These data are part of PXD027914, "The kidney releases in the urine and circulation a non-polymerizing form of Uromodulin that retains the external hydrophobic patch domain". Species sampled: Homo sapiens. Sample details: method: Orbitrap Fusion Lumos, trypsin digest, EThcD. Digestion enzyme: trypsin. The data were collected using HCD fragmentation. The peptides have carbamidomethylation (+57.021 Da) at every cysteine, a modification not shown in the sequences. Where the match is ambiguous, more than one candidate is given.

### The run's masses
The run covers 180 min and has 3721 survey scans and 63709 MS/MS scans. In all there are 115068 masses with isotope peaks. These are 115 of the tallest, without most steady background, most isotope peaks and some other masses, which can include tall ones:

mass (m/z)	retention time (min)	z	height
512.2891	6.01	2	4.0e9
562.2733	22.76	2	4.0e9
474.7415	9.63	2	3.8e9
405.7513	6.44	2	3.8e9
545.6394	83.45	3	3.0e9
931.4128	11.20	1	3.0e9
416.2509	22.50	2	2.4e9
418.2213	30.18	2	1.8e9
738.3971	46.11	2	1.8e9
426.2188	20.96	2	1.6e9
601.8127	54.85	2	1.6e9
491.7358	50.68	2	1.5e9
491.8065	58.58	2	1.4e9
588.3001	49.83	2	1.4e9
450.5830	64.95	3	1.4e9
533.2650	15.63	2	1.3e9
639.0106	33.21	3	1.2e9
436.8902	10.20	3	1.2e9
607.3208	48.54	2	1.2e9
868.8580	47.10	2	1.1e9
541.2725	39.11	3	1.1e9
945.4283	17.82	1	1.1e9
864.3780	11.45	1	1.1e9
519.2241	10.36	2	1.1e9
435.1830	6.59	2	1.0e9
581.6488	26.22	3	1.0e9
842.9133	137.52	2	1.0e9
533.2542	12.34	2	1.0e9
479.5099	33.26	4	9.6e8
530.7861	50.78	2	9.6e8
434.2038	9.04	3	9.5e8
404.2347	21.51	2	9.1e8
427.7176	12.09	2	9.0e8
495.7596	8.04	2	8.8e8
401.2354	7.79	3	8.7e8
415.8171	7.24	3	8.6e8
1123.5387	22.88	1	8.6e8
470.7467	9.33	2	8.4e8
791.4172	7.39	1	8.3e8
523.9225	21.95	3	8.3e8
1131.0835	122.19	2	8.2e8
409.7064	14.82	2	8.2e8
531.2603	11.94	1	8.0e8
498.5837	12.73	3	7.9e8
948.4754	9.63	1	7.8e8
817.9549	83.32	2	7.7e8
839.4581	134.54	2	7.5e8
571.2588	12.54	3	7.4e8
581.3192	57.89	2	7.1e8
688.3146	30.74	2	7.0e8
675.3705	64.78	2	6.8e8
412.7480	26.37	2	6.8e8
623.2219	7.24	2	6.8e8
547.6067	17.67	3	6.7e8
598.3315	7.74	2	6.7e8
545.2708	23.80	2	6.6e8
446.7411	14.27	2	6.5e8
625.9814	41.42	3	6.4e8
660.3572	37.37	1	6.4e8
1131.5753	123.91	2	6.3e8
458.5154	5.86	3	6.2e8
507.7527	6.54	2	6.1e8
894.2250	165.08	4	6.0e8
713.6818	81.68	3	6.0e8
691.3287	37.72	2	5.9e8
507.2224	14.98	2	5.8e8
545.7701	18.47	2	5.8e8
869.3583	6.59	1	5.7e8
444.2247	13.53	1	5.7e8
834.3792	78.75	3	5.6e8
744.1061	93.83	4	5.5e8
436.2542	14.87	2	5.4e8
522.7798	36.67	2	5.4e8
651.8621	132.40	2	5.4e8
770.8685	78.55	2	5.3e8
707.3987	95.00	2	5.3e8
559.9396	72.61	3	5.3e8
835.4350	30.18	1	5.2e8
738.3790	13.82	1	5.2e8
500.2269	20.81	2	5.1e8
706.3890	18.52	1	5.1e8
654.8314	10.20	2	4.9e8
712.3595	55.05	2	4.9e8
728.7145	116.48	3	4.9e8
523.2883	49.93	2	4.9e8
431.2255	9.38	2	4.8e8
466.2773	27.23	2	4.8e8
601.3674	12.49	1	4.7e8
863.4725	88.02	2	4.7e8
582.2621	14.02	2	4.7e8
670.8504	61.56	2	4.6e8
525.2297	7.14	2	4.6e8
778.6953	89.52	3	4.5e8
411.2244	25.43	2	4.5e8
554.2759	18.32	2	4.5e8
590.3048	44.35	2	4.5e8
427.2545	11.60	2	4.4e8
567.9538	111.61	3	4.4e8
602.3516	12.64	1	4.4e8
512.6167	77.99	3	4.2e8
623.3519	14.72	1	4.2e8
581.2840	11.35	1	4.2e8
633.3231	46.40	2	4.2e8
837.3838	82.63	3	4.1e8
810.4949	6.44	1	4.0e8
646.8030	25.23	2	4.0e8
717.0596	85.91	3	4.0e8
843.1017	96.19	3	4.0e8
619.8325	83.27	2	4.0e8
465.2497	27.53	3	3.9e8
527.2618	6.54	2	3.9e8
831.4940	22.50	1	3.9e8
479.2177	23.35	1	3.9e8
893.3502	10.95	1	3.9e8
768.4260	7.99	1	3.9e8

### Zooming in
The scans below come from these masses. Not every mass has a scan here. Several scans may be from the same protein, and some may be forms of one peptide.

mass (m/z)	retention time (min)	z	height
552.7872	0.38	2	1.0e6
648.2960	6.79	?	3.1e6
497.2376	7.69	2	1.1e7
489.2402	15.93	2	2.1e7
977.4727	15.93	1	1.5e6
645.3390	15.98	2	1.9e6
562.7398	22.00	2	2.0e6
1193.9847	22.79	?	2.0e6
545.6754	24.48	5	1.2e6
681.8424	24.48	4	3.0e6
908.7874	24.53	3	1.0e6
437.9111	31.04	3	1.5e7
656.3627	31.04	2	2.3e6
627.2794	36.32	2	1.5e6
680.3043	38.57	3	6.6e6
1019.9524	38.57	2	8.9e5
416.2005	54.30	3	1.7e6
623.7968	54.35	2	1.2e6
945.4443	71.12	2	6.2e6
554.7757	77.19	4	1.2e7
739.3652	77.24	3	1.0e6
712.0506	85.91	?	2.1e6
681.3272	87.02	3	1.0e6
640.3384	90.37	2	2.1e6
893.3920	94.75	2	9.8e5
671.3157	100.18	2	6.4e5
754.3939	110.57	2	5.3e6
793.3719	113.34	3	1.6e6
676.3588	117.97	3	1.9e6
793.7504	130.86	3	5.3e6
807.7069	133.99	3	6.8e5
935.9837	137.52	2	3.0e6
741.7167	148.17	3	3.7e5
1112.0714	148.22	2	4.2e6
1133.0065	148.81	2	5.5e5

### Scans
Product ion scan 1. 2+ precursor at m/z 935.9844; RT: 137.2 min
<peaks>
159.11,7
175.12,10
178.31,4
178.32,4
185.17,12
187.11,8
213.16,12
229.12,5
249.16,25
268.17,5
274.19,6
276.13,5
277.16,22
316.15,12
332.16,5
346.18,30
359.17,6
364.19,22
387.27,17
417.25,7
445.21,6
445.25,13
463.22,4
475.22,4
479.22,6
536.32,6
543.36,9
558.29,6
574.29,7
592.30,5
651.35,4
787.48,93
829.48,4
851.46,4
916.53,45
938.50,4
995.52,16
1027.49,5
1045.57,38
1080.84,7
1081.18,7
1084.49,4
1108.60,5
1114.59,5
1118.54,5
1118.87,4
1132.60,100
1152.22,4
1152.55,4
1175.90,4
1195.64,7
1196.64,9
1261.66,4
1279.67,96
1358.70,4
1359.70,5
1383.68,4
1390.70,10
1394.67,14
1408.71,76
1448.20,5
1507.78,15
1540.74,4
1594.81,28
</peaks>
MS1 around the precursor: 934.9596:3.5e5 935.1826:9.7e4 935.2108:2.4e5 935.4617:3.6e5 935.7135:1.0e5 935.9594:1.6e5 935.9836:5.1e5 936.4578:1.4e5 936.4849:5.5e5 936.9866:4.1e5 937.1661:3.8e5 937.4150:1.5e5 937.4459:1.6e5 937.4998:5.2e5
What each peak is: y1+ 175.12, y2+ 274.19, y3+ 387.27, y5+ 543.36, y7+ 787.48, y8+ 916.53, y9+ 1045.57, y10+ 1132.60, y11+ 1279.67, y12+ 1408.71, y13+ 1507.78, y14+ 1594.81, b2+ 277.16, b3+ 364.19, b5+ 592.30, b9+ 1084.49, y10-H2O+ 1114.59, y10-NH3++ 558.29, y11-H2O+ 1261.66, y12-H2O+ 1390.70, b3-H2O+ 346.18, b4-H2O+ 445.25, b5-H2O+ 574.29, a2+ 249.16, int. SV-CO 159.11, int. VI-CO 185.17, int. SV 187.11, int. VI 213.16, int. VE 229.12, int. SVE 316.15, int. FGVI 417.25, int. SVEF 463.22, int. YSVE 479.22
Best candidate: LYSVEFSEEPFGVIVR (firm)
Protein: Lysosomal alpha-glucosidase (GAA, P10253)

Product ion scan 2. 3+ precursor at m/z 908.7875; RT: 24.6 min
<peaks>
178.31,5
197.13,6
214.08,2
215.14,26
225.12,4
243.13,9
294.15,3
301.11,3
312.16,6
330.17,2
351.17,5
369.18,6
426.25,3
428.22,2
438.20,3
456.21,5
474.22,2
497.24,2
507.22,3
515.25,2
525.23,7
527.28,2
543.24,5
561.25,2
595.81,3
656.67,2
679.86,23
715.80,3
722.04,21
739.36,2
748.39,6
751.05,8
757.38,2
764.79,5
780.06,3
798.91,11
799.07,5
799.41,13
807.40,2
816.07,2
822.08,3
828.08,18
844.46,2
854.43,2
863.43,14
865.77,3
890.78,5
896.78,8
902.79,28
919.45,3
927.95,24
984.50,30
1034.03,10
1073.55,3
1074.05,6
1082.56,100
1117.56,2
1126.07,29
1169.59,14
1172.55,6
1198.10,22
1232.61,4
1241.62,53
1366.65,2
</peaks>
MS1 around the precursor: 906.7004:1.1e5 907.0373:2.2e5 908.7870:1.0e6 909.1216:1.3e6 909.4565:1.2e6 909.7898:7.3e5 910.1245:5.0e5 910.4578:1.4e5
What each peak is: y4+ 426.25, y10++ 527.28, y11++ 595.81, y13++ 679.86, y14++ 748.39, y15++ 798.91, y16++ 863.43, y17++ 927.95, y18++ 984.50, y19++ 1034.03, y20++ 1082.56, y21++ 1126.07, y22++ 1169.59, y23++ 1198.10, y23+++ 799.07, y24++ 1241.62, y24+++ 828.08, y25+++ 865.77, b2+ 243.13, b3+ 330.17, b5+ 474.22, b6+ 561.25, b8+ 757.38, b13+ 1366.65, y16-H2O++ 854.43, y17-NH3++ 919.45, y20-H2O++ 1073.55, y20-NH3++ 1074.05, y21-NH3++ 1117.56, y24-H2O++ 1232.61, b2-H2O+ 225.12, b3-H2O+ 312.16, b4-H2O+ 369.18, b5-H2O+ 456.21, b6-H2O+ 543.24, b8-H2O+ 739.36, a2+ 215.14, precursor-H2O+++ 902.79, int. PV 197.13, y23+++ iso1 799.41
Best candidate: ELSGSSPVLEETHPAHQQGASRPGPR (firm)
Protein: Lysosomal alpha-glucosidase (GAA, P10253)

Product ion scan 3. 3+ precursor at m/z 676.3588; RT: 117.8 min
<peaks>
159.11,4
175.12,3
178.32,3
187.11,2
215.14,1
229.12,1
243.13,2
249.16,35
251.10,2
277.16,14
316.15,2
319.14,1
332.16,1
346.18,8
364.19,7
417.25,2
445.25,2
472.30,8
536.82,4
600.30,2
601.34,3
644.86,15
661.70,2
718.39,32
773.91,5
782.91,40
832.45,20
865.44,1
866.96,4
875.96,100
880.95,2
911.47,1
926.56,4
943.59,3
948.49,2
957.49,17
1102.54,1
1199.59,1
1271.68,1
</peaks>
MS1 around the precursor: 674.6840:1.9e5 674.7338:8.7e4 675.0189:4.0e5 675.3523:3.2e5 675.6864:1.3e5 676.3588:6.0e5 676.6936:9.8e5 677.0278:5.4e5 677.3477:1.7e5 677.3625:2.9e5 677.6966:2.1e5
Compared with scan 1, this peptide measures about 156.10 Da heavier. Shared peaks include that scan's b2+, b3+ and y1+. Moved by the same mass: scan 1's y7+ to 943.59 (y8+ here).
What each peak is: y1+ 175.12, y8+ 943.59, y8++ 472.30, y9++ 536.82, y10++ 601.34, y11++ 644.86, y12++ 718.39, y13++ 782.91, y14++ 832.45, y15++ 875.96, y16++ 957.49, b2+ 277.16, b3+ 364.19, y8-NH3+ 926.56, y11-NH3+ 1271.68, y13-H2O++ 773.91, y15-H2O++ 866.96, y16-H2O++ 948.49, b3-H2O+ 346.18, b4-H2O+ 445.25, a2+ 249.16, int. SV-CO 159.11, int. SV 187.11, int. VE 229.12, int. YS 251.10, int. SVE 316.15, int. FGVI 417.25
Best candidate: LYSVEFSEEPFGVIVRR (firm)
Protein: Lysosomal alpha-glucosidase (GAA, P10253)

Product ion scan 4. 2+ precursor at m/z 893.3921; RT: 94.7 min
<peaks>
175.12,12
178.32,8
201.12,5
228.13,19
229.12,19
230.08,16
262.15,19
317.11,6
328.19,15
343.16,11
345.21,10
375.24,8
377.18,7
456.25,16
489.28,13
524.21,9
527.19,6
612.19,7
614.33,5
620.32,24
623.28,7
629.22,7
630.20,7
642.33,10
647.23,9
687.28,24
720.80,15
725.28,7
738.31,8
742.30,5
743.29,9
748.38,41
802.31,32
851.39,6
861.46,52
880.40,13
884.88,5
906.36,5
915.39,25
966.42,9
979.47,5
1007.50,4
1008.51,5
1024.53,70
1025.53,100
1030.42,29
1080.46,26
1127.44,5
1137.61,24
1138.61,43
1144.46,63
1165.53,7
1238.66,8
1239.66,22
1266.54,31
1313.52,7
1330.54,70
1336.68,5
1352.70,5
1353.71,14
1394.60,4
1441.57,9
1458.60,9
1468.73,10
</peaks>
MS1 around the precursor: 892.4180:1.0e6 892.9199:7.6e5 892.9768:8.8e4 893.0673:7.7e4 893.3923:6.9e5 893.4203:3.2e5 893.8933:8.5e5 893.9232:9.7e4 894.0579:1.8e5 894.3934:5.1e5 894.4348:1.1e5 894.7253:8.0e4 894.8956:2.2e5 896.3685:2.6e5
What each peak is: y1+ 175.12, y2+ 262.15, y3+ 377.18, y4+ 524.21, y5+ 687.28, y6+ 802.31, y7+ 915.39, y8+ 1030.42, y9+ 1144.46, y10+ 1330.54, y11+ 1458.60, b2+ 229.12, b3+ 328.19, b4+ 456.25, b5+ 642.33, y5-CH4SO+ 623.28, y6-CH4SO+ 738.31, y7-CH4SO+ 851.39, y8-CH4SO+ 966.42, y9-CH4SO+ 1080.46, y9-NH3+ 1127.44, y10-CH4SO+ 1266.54, y10-NH3+ 1313.52, y11-CH4SO+ 1394.60, y11-NH3+ 1441.57, y11-H2O++ 720.80, a2+ 201.12, a5+ 614.33, precursor-NH3++ 884.88, int. DVQ 343.16
Best candidate: LDVQWNDLDYM[Oxidation]DSR (firm)
Protein: Lysosomal alpha-glucosidase (GAA, P10253)

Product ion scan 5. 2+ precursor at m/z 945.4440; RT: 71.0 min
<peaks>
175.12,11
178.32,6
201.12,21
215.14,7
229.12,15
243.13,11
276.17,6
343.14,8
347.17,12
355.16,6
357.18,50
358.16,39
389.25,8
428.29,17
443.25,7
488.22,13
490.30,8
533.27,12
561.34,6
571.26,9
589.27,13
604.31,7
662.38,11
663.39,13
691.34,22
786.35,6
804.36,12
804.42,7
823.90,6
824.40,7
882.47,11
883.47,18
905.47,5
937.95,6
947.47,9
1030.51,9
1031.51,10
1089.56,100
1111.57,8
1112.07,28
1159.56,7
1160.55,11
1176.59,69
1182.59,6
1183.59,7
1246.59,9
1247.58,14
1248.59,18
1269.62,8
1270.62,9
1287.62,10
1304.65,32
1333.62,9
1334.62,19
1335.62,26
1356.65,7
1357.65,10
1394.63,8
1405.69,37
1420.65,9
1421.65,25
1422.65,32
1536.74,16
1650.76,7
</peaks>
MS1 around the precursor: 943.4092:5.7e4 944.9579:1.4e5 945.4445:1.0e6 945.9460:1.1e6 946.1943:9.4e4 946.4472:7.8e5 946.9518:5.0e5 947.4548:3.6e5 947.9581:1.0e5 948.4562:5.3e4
What each peak is: nothing assigned
Best candidate: not identified

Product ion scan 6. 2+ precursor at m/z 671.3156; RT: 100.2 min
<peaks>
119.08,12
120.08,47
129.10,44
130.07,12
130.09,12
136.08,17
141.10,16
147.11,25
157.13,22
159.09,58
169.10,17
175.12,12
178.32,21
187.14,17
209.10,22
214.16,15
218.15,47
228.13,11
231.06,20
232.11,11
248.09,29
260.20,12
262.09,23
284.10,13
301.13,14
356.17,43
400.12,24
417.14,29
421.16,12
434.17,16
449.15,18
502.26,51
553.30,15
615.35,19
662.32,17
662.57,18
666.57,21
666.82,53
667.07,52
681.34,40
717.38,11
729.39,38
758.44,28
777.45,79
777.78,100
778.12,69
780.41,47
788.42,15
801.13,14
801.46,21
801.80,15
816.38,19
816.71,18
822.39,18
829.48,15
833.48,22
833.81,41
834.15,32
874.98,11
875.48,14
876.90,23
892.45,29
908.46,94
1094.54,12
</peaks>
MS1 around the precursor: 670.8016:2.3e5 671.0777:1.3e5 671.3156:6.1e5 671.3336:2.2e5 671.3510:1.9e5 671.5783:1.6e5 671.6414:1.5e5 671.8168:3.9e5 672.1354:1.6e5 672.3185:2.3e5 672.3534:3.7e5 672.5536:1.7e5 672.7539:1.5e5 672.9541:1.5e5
What each peak is: y2+ 248.09, y3+ 434.17, b2+ 209.10, b3+ 356.17, b6+ 681.34, b7+ 780.41, b8+ 908.46, b9+ 1094.54, y2-NH3+ 231.06, y3-NH3+ 417.14, int. PLDVQ 553.30, immonium F 120.08, immonium W 159.09
Best candidate: AHFPLDVQWND (firm)
Protein: Lysosomal alpha-glucosidase (GAA, P10253)

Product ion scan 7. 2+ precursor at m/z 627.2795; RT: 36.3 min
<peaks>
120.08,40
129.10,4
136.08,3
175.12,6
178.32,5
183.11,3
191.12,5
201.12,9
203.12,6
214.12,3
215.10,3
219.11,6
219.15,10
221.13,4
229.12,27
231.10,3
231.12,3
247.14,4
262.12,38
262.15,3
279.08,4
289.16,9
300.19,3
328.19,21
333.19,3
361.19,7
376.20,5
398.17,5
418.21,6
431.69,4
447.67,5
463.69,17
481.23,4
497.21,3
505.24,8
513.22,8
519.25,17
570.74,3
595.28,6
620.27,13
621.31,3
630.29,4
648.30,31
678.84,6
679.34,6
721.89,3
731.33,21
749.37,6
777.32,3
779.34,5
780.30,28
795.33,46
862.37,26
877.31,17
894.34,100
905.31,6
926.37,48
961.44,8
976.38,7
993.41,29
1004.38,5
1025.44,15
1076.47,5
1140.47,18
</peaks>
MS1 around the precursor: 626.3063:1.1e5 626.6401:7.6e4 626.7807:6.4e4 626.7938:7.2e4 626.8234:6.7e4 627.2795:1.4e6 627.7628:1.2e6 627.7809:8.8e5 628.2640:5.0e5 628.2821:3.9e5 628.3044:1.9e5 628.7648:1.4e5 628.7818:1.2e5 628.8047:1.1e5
What each peak is: y1+ 175.12, y2+ 289.16, y3+ 418.21, y4+ 519.25, y5+ 648.30, y6+ 795.33, y6++ 398.17, y7+ 926.37, y7++ 463.69, y8+ 1025.44, y8++ 513.22, y9+ 1140.47, y9++ 570.74, b2+ 229.12, b3+ 328.19, y5-H2O+ 630.29, y6-CH4SO+ 731.33, y6-H2O+ 777.32, y7-CH4SO+ 862.37, y7-CH4SO++ 431.69, y8-CH4SO+ 961.44, y8-CH4SO++ 481.23, y9-CH4SO+ 1076.47, a2+ 201.12, a3+ 300.19, precursor-CH4SO++ 595.28
Best candidate: LDVMM[Oxidation]ETENR (firm)
Protein: Lysosomal alpha-glucosidase (GAA, P10253)

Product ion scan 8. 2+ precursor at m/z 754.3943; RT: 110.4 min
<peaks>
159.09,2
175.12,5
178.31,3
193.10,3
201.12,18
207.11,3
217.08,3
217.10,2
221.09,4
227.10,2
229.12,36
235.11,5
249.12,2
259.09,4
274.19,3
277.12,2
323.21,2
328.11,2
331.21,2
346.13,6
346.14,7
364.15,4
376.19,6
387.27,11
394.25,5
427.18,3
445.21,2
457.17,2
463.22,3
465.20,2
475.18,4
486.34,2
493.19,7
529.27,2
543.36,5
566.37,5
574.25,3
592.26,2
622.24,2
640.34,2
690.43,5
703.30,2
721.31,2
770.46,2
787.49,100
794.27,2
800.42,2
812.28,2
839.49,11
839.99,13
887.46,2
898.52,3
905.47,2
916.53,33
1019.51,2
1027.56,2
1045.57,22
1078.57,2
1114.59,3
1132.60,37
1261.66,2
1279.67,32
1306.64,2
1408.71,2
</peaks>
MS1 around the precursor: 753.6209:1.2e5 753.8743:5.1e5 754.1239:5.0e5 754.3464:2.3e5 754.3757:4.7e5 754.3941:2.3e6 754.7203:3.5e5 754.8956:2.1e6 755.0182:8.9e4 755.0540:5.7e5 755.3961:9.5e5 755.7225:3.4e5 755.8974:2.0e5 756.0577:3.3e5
Against scan 1, this peptide measures about 363.18 Da lighter. The peaks in common include scan 1's y3+, y5+, y7+, y8+, y9+, y10+, y11+ and y12+. Shifted by that mass: that scan's b5+ to 229.12 (b2+ here), b9+ to 721.31 (b6+ here).
What each peak is: y1+ 175.12, y2+ 274.19, y3+ 387.27, y4+ 486.34, y5+ 543.36, y6+ 690.43, y7+ 787.49, y7++ 394.25, y8+ 916.53, y9+ 1045.57, y10+ 1132.60, y11+ 1279.67, y11++ 640.34, y12+ 1408.71, b2+ 229.12, b3+ 376.19, b4+ 463.22, b5+ 592.26, b6+ 721.31, y7-NH3+ 770.46, y8-H2O+ 898.52, y9-H2O+ 1027.56, y10-H2O+ 1114.59, y11-H2O+ 1261.66, b4-H2O+ 445.21, b5-H2O+ 574.25, b6-H2O+ 703.30, a2+ 201.12, int. FS-CO 207.11, int. SE 217.08, int. FS-H2O 217.10, int. EP 227.10, int. FS 235.11, int. EF-CO 249.12, int. EE 259.09, int. EF 277.12, int. SEE-H2O 328.11, int. SEE 346.13, int. EFS-H2O 346.14, int. EFS 364.15, int. EFSE 493.19
Best candidate: VEFSEEPFGVIVR (firm)
Protein: Lysosomal alpha-glucosidase (GAA, P10253)

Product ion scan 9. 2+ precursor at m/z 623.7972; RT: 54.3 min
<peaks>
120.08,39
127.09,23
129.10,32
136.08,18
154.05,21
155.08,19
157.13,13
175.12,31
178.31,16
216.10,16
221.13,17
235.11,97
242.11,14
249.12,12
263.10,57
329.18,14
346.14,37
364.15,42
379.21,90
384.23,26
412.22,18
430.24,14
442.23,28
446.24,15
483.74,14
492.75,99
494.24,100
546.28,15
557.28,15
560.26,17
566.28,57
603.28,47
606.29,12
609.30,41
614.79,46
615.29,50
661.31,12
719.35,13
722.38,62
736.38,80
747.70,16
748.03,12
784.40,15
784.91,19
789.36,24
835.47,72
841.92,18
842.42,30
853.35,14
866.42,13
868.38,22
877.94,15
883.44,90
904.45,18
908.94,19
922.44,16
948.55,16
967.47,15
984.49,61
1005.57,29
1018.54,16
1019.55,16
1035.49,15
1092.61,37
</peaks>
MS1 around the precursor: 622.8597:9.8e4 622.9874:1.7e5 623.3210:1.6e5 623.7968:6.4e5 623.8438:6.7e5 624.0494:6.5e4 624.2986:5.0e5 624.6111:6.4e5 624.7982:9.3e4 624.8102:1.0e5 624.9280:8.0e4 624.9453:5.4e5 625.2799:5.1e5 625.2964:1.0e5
What each peak is: y1+ 175.12, y3+ 379.21, y4+ 494.24, y6+ 736.38, y7+ 883.44, y7++ 442.23, y8+ 984.49, y8++ 492.75, y9++ 566.28, b2+ 263.10, b3+ 364.15, b7+ 868.38, y6-NH3+ 719.35, y7-NH3+ 866.42, y8-NH3+ 967.47, y8-H2O++ 483.74, y9-H2O++ 557.28, b3-H2O+ 346.14, a2+ 235.11, precursor-H2O++ 614.79, precursor-NH3++ 615.29, int. FT-CO 221.13, int. FT 249.12, immonium F 120.08
Best candidate: DFTFNKDGFR (firm)
Protein: Lysosomal alpha-glucosidase (GAA, P10253)

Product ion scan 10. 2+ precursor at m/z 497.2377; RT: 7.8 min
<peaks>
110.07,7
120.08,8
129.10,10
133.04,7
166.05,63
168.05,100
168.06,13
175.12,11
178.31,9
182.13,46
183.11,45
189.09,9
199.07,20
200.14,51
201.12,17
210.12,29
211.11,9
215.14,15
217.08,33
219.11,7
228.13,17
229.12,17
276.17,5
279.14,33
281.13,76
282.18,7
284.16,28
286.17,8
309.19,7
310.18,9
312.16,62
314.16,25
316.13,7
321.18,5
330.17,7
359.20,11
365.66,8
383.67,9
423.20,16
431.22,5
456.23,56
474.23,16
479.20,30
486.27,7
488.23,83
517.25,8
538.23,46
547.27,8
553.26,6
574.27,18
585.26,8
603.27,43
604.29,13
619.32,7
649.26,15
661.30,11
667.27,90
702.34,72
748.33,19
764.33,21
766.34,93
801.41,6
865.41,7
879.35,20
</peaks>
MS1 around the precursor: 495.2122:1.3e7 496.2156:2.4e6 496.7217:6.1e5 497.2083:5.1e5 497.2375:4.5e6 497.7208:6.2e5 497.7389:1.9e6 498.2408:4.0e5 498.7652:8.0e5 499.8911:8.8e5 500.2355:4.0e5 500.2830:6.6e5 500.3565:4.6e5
What each peak is: y1+ 175.12, y2+ 276.17, y3+ 423.20, y4+ 538.23, y5+ 667.27, y6+ 766.34, y6++ 383.67, y7+ 865.41, b2+ 228.13, y3-CH4SO+ 359.20, y4-CH4SO+ 474.23, y5-CH4SO+ 603.27, y5-H2O+ 649.26, y6-CH4SO+ 702.34, y6-H2O+ 748.33, y7-CH4SO+ 801.41, b2-H2O+ 210.12, b2-NH3+ 211.11, b3-H2O+ 309.19, b3-NH3+ 310.18, b5-H2O+ 553.26, a2+ 200.14, precursor-H2O++ 488.23
Best candidate: QVVEN[Deamidated]M[Oxidation]TR (firm)
Protein: Lysosomal alpha-glucosidase (GAA, P10253)

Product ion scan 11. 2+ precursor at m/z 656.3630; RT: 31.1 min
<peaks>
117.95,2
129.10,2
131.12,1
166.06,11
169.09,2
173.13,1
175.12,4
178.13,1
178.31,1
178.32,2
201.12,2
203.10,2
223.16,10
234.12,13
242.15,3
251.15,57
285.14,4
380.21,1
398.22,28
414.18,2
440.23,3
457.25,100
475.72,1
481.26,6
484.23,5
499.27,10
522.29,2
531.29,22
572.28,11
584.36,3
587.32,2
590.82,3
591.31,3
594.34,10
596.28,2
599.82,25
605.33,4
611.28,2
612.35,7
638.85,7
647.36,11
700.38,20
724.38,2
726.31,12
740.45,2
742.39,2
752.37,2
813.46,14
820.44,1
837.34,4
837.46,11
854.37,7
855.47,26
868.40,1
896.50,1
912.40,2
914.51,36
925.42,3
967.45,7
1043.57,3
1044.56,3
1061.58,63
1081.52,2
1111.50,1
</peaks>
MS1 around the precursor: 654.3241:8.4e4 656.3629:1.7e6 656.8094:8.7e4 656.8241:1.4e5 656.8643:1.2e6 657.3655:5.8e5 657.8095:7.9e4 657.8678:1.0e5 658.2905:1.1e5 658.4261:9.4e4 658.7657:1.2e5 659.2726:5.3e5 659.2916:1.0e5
What each peak is: y1+ 175.12, y4+ 457.25, y5+ 572.28, y6+ 700.38, y7+ 813.46, y8+ 914.51, y9+ 1061.58, y9++ 531.29, y10++ 599.82, b2+ 251.15, b3+ 398.22, b4+ 499.27, b5+ 612.35, b6+ 740.45, b7+ 855.47, y4-NH3+ 440.23, y8-H2O+ 896.50, y9-H2O+ 1043.57, y9-NH3+ 1044.56, y9-H2O++ 522.29, y10-H2O++ 590.82, b3-H2O+ 380.21, b4-H2O+ 481.26, b5-H2O+ 594.34, b7-H2O+ 837.46, a2+ 223.16, a5+ 584.36, precursor-H2O++ 647.36, int. HF 285.14, y10-H2O++ iso1 591.31
Best candidate: LHFTIKDPANR (firm)
Protein: Lysosomal alpha-glucosidase (GAA, P10253)

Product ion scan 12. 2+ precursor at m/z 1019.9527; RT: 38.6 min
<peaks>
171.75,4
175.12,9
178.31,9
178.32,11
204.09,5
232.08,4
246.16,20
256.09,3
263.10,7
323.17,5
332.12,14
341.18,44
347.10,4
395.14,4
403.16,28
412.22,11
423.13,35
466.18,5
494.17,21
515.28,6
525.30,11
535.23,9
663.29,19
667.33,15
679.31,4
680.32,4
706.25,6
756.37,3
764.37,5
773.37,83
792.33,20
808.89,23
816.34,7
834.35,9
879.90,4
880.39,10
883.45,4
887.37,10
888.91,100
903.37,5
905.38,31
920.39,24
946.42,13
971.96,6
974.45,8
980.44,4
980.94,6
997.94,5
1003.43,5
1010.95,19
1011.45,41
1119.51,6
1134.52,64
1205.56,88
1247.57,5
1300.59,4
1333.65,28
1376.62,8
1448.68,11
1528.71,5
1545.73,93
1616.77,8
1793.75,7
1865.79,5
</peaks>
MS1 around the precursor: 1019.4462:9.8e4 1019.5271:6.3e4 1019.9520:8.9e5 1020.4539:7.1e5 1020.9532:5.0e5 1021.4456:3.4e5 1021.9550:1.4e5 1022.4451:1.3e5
What each peak is: y1+ 175.12, y2+ 246.16, y4+ 535.23, y5+ 663.29, y6+ 792.33, y7+ 920.39, y9+ 1134.52, y10+ 1205.56, y11+ 1333.65, y11++ 667.33, y12+ 1448.68, y13+ 1545.73, y13++ 773.37, y14+ 1616.77, y14++ 808.89, y15++ 888.91, y16++ 946.42, b2+ 263.10, b3+ 423.13, b4+ 494.17, b6+ 706.25, b7+ 834.35, b8+ 905.38, b10+ 1119.51, b11+ 1247.57, b12+ 1376.62, b15+ 1793.75, y7-NH3+ 903.37, y8-H2O+ 1003.43, y13-NH3+ 1528.71, y13-H2O++ 764.37, y15-H2O++ 879.90, y15-NH3++ 880.39, b7-H2O+ 816.34, b8-H2O+ 887.37, a3+ 395.14, a4+ 466.18, precursor-H2O++ 1010.95, precursor-NH3++ 1011.45, int. CA 232.08, int. PDK 341.18, int. DCA 347.10, int. APDK 412.22, int. PDKAI 525.30
Best candidate: FDCAPDKAITQEQCEAR (firm)
Protein: Lysosomal alpha-glucosidase (GAA, P10253)

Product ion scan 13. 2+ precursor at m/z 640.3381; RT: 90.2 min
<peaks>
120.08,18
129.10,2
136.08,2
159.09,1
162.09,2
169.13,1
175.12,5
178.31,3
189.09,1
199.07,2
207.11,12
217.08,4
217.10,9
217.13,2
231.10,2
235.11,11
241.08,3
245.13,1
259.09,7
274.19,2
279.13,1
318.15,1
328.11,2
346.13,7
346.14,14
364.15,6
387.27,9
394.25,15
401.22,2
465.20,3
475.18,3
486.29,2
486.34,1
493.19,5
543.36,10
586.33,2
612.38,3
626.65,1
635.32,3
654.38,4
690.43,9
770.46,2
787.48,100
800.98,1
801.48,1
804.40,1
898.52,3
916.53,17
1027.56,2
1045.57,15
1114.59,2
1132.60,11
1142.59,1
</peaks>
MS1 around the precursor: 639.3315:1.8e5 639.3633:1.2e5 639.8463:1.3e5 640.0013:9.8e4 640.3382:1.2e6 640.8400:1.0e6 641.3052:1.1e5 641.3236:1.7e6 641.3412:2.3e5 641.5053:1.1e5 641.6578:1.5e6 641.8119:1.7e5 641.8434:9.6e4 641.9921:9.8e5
Compared with scan 8, the neutral mass is about 228.11 Da lighter. Recurring here: that scan's y4+, y5+, y6+, y7+, y7++, y8+, y9+ and y10+. Shifted by that mass: scan 8's b4+ to 235.11 (b2+ here), b5+ to 364.15 (b3+ here), b6+ to 493.19 (b4+ here).
What each peak is: y1+ 175.12, y2+ 274.19, y3+ 387.27, y4+ 486.34, y5+ 543.36, y6+ 690.43, y7+ 787.48, y7++ 394.25, y8+ 916.53, y9+ 1045.57, y10+ 1132.60, b2+ 235.11, b3+ 364.15, b4+ 493.19, y7-NH3+ 770.46, y8-H2O+ 898.52, y9-H2O+ 1027.56, y10-H2O+ 1114.59, b2-H2O+ 217.10, b3-H2O+ 346.14, b4-H2O+ 475.18, a2+ 207.11, a4+ 465.20, int. SE-CO 189.09, int. SE-H2O 199.07, int. SE 217.08, int. PF-CO 217.13, int. EE-CO 231.10, int. EE-H2O 241.08, int. PF 245.13, int. EE 259.09, int. SEE-H2O 328.11, int. SEE 346.13, int. PFGV 401.22, immonium F 120.08
Best candidate: FSEEPFGVIVR (firm)
Protein: Lysosomal alpha-glucosidase (GAA, P10253)

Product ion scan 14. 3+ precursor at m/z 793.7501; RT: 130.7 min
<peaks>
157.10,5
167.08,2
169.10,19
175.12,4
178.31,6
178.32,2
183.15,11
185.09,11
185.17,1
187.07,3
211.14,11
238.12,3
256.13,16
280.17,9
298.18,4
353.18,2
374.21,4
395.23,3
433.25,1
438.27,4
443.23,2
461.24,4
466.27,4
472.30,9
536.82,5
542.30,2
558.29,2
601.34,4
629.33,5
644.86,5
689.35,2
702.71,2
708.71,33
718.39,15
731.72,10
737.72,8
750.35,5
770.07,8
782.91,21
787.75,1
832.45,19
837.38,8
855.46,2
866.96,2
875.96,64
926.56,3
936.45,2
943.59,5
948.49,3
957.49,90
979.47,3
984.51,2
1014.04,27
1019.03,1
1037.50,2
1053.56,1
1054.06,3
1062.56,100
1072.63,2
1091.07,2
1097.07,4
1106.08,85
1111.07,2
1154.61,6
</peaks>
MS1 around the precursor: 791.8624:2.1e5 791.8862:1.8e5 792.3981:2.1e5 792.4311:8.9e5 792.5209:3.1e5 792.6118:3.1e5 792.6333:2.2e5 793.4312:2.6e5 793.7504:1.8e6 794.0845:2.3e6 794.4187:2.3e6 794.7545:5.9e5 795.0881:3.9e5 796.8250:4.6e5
Compared with scan 3, this peptide measures about 352.17 Da heavier. Shared peaks include that scan's y9++, y10++, y11++, y12++, y13++, y14++, y15++ and y16++. Moved by the same mass: that scan's b2+ to 629.33 (b6+ here).
What each peak is: y1+ 175.12, y8+ 943.59, y8++ 472.30, y9+ 1072.63, y9++ 536.82, y10++ 601.34, y11++ 644.86, y12++ 718.39, y13++ 782.91, y14++ 832.45, y15++ 875.96, y16++ 957.49, y17++ 1014.04, y18++ 1062.56, y18+++ 708.71, y19++ 1106.08, y19+++ 737.72, y20++ 1154.61, y20+++ 770.07, b2+ 169.10, b3+ 256.13, b4+ 353.18, b5+ 466.27, b6+ 629.33, y8-NH3+ 926.56, y15-H2O++ 866.96, y16-H2O++ 948.49, y18-H2O++ 1053.56, y18-NH3++ 1054.06, y19-H2O++ 1097.07, b3-H2O+ 238.12, a5+ 438.27, precursor-H2O+++ 787.75, int. GV 157.10, int. PS-H2O 167.08, int. PL-CO 183.15, int. PS 185.09, int. PL 211.14, int. SPL-H2O 280.17, int. SPL 298.18, int. PLY 374.21, int. PSPL 395.23, int. SPLY 461.24, int. PSPLY 558.29, int. PLYSVE 689.35
Best candidate: APSPLYSVEFSEEPFGVIVRR (firm)
Protein: Lysosomal alpha-glucosidase (GAA, P10253)

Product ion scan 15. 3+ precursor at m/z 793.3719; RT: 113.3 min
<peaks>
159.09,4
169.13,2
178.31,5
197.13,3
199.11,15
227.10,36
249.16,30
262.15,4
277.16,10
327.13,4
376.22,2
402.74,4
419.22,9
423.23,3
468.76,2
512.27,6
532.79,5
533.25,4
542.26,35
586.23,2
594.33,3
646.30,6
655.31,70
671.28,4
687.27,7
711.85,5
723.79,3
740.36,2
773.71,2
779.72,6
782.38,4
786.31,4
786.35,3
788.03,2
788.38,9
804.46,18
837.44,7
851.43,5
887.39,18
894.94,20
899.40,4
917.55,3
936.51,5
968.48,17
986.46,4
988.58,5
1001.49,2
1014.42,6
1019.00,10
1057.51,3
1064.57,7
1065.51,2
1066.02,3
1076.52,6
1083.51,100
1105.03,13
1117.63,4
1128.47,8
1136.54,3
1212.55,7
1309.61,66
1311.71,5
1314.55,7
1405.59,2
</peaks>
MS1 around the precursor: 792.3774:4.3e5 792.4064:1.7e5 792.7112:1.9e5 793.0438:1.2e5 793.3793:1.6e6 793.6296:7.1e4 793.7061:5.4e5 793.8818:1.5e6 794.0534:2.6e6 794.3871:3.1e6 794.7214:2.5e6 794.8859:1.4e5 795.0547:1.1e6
What each peak is: y2+ 262.15, y5+ 671.28, y6+ 786.31, y7+ 899.40, y8+ 1014.42, y9+ 1128.47, y10+ 1314.55, b4+ 512.27, b7+ 837.44, b7++ 419.22, b8+ 936.51, b8++ 468.76, b9+ 1064.57, b9++ 532.79, b12++ 740.36, immonium W 159.09
Best candidate: RAHFPLDVQWNDLDYMDSR (good)
Protein: Lysosomal alpha-glucosidase (GAA, P10253)

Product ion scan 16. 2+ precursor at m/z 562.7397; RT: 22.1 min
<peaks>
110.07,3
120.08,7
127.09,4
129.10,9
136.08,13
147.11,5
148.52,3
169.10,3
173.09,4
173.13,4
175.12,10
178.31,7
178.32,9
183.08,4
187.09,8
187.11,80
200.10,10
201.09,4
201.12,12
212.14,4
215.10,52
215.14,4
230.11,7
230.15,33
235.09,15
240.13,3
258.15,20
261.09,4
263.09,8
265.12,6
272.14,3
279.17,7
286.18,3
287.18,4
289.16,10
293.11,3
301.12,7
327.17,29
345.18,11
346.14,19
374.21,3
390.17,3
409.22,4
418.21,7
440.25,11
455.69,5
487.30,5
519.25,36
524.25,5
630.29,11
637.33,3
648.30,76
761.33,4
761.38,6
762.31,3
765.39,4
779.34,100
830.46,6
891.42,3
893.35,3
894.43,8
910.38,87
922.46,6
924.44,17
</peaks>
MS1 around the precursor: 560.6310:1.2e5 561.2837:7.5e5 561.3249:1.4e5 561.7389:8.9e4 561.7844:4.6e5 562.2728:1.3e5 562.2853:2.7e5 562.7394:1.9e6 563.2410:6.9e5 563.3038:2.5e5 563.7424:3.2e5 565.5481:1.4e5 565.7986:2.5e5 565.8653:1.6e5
Relative to scan 7, this peptide measures about 129.08 Da lighter. Shared peaks include scan 7's y1+, y2+, y3+, y4+ and y5+.
What each peak is: y1+ 175.12, y2+ 289.16, y3+ 418.21, y4+ 519.25, y5+ 648.30, y6+ 779.34, y6++ 390.17, y7+ 910.38, y7++ 455.69, b2+ 215.10, b3+ 346.14, y2-NH3+ 272.14, y5-H2O+ 630.29, y6-H2O+ 761.33, y6-NH3+ 762.31, y7-NH3+ 893.35, a2+ 187.11, int. MM-CO 235.09, int. ME 261.09, int. MM 263.09
Best candidate: DVMMETENR (firm)
Protein: Lysosomal alpha-glucosidase (GAA, P10253)

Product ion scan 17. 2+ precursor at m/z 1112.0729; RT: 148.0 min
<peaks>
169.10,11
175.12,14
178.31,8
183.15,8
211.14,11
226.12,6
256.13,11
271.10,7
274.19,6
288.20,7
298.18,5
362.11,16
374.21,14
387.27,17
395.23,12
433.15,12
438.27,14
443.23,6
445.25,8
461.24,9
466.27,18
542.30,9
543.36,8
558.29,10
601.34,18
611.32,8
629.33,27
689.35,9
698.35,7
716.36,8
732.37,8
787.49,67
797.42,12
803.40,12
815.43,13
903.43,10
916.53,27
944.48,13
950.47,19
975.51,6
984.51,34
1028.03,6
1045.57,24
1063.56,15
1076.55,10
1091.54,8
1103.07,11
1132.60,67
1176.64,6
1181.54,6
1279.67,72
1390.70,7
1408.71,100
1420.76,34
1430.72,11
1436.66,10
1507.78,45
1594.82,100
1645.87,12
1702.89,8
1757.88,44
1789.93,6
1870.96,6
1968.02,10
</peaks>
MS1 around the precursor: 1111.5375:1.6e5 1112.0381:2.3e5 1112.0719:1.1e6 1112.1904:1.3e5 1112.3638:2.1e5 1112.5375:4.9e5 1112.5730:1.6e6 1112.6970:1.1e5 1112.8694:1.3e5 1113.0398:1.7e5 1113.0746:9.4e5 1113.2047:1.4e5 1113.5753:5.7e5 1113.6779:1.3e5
Against scan 14, this peptide measures about 156.10 Da lighter. The peaks in common include scan 14's b2+, b3+, b5+, b6+ and y1+. Moved by the same mass, divided by the ion's charge: scan 14's y8+ to 787.49 (y7+ here), y9+ to 916.53 (y8+ here), y18++ to 984.51 (y17++ here), y19++ to 1028.03 (y18++ here), y20++ to 1076.55 (y19++ here).
What each peak is: y1+ 175.12, y2+ 274.19, y3+ 387.27, y5+ 543.36, y7+ 787.49, y8+ 916.53, y9+ 1045.57, y10+ 1132.60, y11+ 1279.67, y12+ 1408.71, y13+ 1507.78, y14+ 1594.82, y15+ 1757.88, y16+ 1870.96, y17+ 1968.02, y17++ 984.51, y18++ 1028.03, y19++ 1076.55, b2+ 169.10, b3+ 256.13, b5+ 466.27, b6+ 629.33, b7+ 716.36, b8+ 815.43, b9+ 944.48, b10+ 1091.54, b13+ 1436.66, y10-NH3++ 558.29, y12-H2O+ 1390.70, y17-H2O++ 975.51, b6-H2O+ 611.32, b7-H2O+ 698.35, b8-H2O+ 797.42, a5+ 438.27, a6+ 601.34, a10+ 1063.56, precursor-H2O++ 1103.07, int. PL-CO 183.15, int. PL 211.14, int. SPL 298.18, int. PLY 374.21, int. PSPL 395.23, int. SPLY 461.24, int. PLYSVE 689.35
Best candidate: APSPLYSVEFSEEPFGVIVR (firm)
Protein: Lysosomal alpha-glucosidase (GAA, P10253)

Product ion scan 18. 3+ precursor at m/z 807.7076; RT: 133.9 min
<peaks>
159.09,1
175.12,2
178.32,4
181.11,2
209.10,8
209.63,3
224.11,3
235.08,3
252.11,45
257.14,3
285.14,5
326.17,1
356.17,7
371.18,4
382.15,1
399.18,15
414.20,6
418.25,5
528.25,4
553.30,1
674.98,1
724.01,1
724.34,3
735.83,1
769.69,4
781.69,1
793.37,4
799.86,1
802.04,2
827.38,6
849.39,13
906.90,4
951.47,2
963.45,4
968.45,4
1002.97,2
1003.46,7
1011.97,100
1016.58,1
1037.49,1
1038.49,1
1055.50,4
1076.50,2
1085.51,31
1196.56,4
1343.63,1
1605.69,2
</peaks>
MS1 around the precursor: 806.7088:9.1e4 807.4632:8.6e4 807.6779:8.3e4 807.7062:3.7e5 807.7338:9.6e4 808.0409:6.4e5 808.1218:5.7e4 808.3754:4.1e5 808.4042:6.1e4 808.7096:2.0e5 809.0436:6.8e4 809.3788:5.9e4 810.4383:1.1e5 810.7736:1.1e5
What each peak is: y1+ 175.12, y3+ 418.25, y3++ 209.63, y6+ 827.38, y6++ 414.20, y8+ 1055.50, y8++ 528.25, y11++ 735.83, y12++ 799.86, y13++ 849.39, y14++ 906.90, y15++ 963.45, y16++ 1011.97, y16+++ 674.98, y17++ 1085.51, y17+++ 724.01, y18+++ 769.69, b2+ 252.11, b3+ 399.18, b6+ 724.34, b8+ 951.47, y8-H2O+ 1037.49, y16-H2O++ 1002.97, y16-NH3++ 1003.46, y17-H2O++ 1076.50, a2+ 224.11, a3+ 371.18, precursor-NH3+++ 802.04, int. HF-CO 257.14, int. HF 285.14, int. PLD 326.17, int. PLDVQ 553.30, immonium W 159.09, y8-H2O+ iso1 1038.49
Best candidate: [Carbamyl]-AHFPLDVQWNDLDYMDSRR (good)
Protein: Lysosomal alpha-glucosidase (GAA, P10253)

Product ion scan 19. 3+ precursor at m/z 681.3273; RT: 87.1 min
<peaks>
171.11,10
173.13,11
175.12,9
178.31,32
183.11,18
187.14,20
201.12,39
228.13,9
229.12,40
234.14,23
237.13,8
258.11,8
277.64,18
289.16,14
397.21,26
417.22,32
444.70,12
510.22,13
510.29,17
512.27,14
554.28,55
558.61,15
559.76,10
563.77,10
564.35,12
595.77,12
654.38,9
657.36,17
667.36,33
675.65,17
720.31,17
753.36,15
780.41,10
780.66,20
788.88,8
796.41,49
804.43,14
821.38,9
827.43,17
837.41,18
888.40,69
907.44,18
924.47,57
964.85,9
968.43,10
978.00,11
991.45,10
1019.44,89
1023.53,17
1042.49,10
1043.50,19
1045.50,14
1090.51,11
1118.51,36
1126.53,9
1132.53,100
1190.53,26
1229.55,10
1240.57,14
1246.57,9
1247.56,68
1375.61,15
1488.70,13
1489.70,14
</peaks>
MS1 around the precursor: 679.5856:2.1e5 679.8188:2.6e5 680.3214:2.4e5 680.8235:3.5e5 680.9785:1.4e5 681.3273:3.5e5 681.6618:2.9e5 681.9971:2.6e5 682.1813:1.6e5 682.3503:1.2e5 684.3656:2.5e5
What each peak is: y1+ 175.12, y3+ 289.16, y4+ 417.22, y5+ 554.28, y5++ 277.64, y6+ 667.36, y7+ 796.41, y8+ 924.47, y9+ 1023.53, y9++ 512.27, b6+ 720.31, b8+ 888.40, b8++ 444.70, b9+ 1019.44, b9++ 510.22, b10+ 1118.51, b10++ 559.76, b11+ 1246.57, b12+ 1375.61, b13+ 1488.70, y8-NH3+ 907.44, b11-NH3+ 1229.55, a9+ 991.45, a10+ 1090.51, precursor-NH3+++ 675.65, int. VQ 228.13, int. QE 258.11, b13+ iso1 1489.70
Best candidate: D[Dehydrated]GFRDFPAMVQELHQGGR (tentative); alternatively DGFRD[Dehydrated]FPAMVQELHQGGR (tentative)
Protein: Lysosomal alpha-glucosidase (GAA, P10253)

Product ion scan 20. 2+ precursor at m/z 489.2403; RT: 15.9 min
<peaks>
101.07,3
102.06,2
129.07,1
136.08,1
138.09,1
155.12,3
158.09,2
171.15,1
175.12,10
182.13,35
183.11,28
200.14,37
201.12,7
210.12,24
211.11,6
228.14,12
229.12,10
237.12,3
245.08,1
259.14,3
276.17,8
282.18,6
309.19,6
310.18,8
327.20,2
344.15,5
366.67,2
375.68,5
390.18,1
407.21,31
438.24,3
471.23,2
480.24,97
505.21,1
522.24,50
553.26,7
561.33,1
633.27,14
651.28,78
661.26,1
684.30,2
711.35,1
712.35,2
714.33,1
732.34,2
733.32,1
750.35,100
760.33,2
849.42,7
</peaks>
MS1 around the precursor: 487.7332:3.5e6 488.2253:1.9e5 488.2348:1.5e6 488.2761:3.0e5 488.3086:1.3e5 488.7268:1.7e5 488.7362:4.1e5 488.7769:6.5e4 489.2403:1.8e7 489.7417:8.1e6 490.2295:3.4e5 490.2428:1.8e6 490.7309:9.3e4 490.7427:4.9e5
Compared with scan 10, this peptide measures about 15.99 Da lighter. Shared peaks include that scan's b2+, y1+ and y2+. Moved by the same mass, divided by the ion's charge: that scan's y3+ to 407.21, y4+ to 522.24, y5+ to 651.28, y6+ to 750.35, y6++ to 375.68.
What each peak is: y1+ 175.12, y2+ 276.17, y3+ 407.21, y4+ 522.24, y5+ 651.28, y6+ 750.35, y6++ 375.68, y7+ 849.42, b2+ 228.14, b3+ 327.20, y1-NH3+ 158.09, y2-NH3+ 259.14, y3-NH3+ 390.18, y4-NH3+ 505.21, y5-H2O+ 633.27, y6-H2O+ 732.34, y6-NH3+ 733.32, y6-H2O++ 366.67, b2-H2O+ 210.12, b2-NH3+ 211.11, b3-H2O+ 309.19, b3-NH3+ 310.18, b4-H2O+ 438.24, b5-H2O+ 553.26, b6-H2O+ 684.30, a1+ 101.07, a2+ 200.14, precursor-H2O++ 480.24, int. VE-CO 201.12, int. VE 229.12, int. EN[Deamidated] 245.08, int. VEN[Deamidated] 344.15, immonium E 102.06
Best candidate: QVVEN[Deamidated]MTR (firm)
Protein: Lysosomal alpha-glucosidase (GAA, P10253)

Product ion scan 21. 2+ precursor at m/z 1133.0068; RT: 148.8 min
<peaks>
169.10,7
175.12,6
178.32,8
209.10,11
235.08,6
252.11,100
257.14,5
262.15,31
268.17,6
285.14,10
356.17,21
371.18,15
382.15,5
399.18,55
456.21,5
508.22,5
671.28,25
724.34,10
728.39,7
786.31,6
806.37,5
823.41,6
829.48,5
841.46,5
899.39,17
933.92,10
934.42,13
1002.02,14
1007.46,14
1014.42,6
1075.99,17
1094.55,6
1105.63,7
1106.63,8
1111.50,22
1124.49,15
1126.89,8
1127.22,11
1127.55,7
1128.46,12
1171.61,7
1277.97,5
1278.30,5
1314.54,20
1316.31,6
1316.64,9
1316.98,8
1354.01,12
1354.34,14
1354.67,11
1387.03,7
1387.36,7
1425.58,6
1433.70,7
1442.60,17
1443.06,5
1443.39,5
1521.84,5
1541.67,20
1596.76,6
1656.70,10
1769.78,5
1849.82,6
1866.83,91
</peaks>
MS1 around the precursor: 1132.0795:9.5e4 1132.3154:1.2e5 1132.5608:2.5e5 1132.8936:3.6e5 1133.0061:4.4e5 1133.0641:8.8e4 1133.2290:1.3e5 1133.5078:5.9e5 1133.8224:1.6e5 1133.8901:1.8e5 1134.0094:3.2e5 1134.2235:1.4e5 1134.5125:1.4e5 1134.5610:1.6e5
Against scan 18, the neutral mass is about 156.10 Da lighter. The peaks in common include scan 18's b2+, b3+, b6+ and y1+. Moved by the same mass, divided by the ion's charge: that scan's y3+ to 262.15 (y2+ here), y6+ to 671.28 (y5+ here), y8+ to 899.39 (y7+ here), y16++ to 933.92 (y15++ here), y17++ to 1007.46 (y16++ here).
What each peak is: y1+ 175.12, y2+ 262.15, y4+ 508.22, y5+ 671.28, y6+ 786.31, y7+ 899.39, y8+ 1014.42, y9+ 1128.46, y10+ 1314.54, y11+ 1442.60, y12+ 1541.67, y13+ 1656.70, y14+ 1769.78, y15+ 1866.83, y15++ 933.92, y16++ 1007.46, y17++ 1075.99, b2+ 252.11, b3+ 399.18, b6+ 724.34, b7+ 823.41, y11-NH3+ 1425.58, y15-NH3+ 1849.82, a3+ 371.18, precursor-NH3++ 1124.49, int. HF-CO 257.14, int. HF 285.14, y15++ iso1 934.42
Best candidate: [Carbamyl]-AHFPLDVQWNDLDYMDSR (good)
Protein: Lysosomal alpha-glucosidase (GAA, P10253)

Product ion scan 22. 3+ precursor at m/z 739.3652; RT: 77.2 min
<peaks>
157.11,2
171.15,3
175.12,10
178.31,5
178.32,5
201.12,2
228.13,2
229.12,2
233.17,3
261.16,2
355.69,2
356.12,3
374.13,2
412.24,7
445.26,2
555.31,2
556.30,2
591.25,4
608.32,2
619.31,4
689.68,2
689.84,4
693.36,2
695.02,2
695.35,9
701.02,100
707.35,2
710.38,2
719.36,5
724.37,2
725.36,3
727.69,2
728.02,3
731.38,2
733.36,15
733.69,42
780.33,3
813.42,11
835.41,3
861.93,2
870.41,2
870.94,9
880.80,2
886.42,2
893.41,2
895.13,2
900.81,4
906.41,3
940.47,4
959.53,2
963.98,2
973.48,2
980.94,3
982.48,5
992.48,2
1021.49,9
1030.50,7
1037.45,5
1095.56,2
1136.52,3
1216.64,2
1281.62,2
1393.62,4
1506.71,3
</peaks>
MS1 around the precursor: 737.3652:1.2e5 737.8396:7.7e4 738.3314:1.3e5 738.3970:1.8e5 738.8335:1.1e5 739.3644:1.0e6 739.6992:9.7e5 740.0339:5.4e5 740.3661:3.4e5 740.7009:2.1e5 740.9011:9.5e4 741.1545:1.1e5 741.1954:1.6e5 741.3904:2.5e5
What each peak is: y1+ 175.12, y4+ 445.26, y6+ 710.38, y6++ 355.69, y7++ 412.24, y14++ 813.42, y15++ 870.94, y18+++ 701.02, b5+ 591.25, b8+ 906.41, b9+ 1037.45, b10+ 1136.52, b12+ 1393.62, b13+ 1506.71, b15++ 886.42, b18++ 1021.49, y1-H2O+ 157.11, y5-NH3+ 556.30, y6-NH3+ 693.36, y13-NH3++ 731.38, y15-H2O++ 861.93, y16-NH3++ 940.47, precursor-H2O+++ 733.36, precursor-NH3+++ 733.69, int. VQ 228.13
Best candidate: DGFRDFPAMVQELHQGGRR (firm)
Protein: Lysosomal alpha-glucosidase (GAA, P10253)

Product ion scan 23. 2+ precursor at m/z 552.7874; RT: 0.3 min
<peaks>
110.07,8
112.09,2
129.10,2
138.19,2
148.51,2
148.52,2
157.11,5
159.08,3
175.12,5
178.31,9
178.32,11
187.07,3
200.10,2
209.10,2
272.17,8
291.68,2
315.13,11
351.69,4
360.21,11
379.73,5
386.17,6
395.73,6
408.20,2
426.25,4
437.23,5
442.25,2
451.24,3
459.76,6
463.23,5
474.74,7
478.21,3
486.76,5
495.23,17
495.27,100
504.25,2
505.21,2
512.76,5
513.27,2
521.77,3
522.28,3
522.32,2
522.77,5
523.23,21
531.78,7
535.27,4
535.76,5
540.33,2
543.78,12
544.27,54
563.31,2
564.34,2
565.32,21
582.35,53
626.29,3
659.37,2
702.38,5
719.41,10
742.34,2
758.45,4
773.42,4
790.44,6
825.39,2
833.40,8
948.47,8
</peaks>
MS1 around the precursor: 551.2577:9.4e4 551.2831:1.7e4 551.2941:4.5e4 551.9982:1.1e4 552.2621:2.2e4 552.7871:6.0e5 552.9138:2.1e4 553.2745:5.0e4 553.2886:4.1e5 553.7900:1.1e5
What each peak is: y1+ 175.12, y2+ 272.17, y5+ 582.35, y5++ 291.68, y6+ 719.41, y6++ 360.21, y7+ 790.44, y7++ 395.73, y8++ 459.76, y9++ 495.27, b2+ 187.07, b3+ 315.13, b4+ 386.17, b5+ 523.23, b8+ 833.40, y1-H2O+ 157.11, y5-NH3+ 565.32, y6-NH3+ 702.38, y6-NH3++ 351.69, y7-NH3+ 773.42, y8-NH3++ 451.24, y9-NH3++ 486.76, b5-H2O+ 505.21, b8-H2O++ 408.20, a2+ 159.08, a5+ 495.23, precursor-H2O++ 543.78, precursor-NH3++ 544.27, int. AQ 200.10, int. AH 209.10, immonium H 110.07, immonium R-NH3 112.09
Best candidate: DAQAHPGRPR (firm)
Protein: Lysosomal alpha-glucosidase (GAA, P10253)

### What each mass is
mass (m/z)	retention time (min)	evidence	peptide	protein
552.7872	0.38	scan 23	DAQAHPGRPR	GAA
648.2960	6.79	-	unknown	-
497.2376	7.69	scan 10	QVVEN[Deamidated]M[Oxidation]TR	GAA
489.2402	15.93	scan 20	QVVEN[Deamidated]MTR	GAA
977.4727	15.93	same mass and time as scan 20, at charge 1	QVVEN[Deamidated]MTR	GAA
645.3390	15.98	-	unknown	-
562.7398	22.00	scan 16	DVMMETENR	GAA
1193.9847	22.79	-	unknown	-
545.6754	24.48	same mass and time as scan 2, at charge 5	ELSGSSPVLEETHPAHQQGASRPGPR	GAA
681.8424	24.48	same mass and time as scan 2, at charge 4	ELSGSSPVLEETHPAHQQGASRPGPR	GAA
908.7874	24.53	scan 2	ELSGSSPVLEETHPAHQQGASRPGPR	GAA
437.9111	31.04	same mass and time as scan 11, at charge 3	LHFTIKDPANR	GAA
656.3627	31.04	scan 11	LHFTIKDPANR	GAA
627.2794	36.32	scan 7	LDVMM[Oxidation]ETENR	GAA
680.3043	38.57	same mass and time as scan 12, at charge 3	FDCAPDKAITQEQCEAR	GAA
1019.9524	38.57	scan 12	FDCAPDKAITQEQCEAR	GAA
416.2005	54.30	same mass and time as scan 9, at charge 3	DFTFNKDGFR	GAA
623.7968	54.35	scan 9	DFTFNKDGFR	GAA
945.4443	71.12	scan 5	unknown	-
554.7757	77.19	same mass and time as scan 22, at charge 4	DGFRDFPAMVQELHQGGRR	GAA
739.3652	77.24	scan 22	DGFRDFPAMVQELHQGGRR	GAA
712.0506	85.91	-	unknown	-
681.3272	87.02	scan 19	D[Dehydrated]GFRDFPAMVQELHQGGR (site uncertain)	GAA
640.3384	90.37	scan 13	FSEEPFGVIVR	GAA
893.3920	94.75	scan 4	LDVQWNDLDYM[Oxidation]DSR	GAA
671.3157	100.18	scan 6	AHFPLDVQWND	GAA
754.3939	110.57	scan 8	VEFSEEPFGVIVR	GAA
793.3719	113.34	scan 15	RAHFPLDVQWNDLDYMDSR	GAA
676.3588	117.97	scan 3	LYSVEFSEEPFGVIVRR	GAA
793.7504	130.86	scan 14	APSPLYSVEFSEEPFGVIVRR	GAA
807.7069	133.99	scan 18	[Carbamyl]-AHFPLDVQWNDLDYMDSRR	GAA
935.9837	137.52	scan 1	LYSVEFSEEPFGVIVR	GAA
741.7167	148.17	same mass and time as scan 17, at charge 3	APSPLYSVEFSEEPFGVIVR	GAA
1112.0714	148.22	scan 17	APSPLYSVEFSEEPFGVIVR	GAA
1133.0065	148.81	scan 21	[Carbamyl]-AHFPLDVQWNDLDYMDSR	GAA

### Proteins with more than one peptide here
- Scans 1, 2, 3, 4, 6, 7, 8, 9, 10, 11, 12, 13, 14, 15, 16, 17, 18, 19, 20, 21, 22 and 23: 21 peptides of Lysosomal alpha-glucosidase (GAA, P10253). These scans cover residues 41-76, 90-106, 169-189, 204-224 and 386-437 of its 952 residues.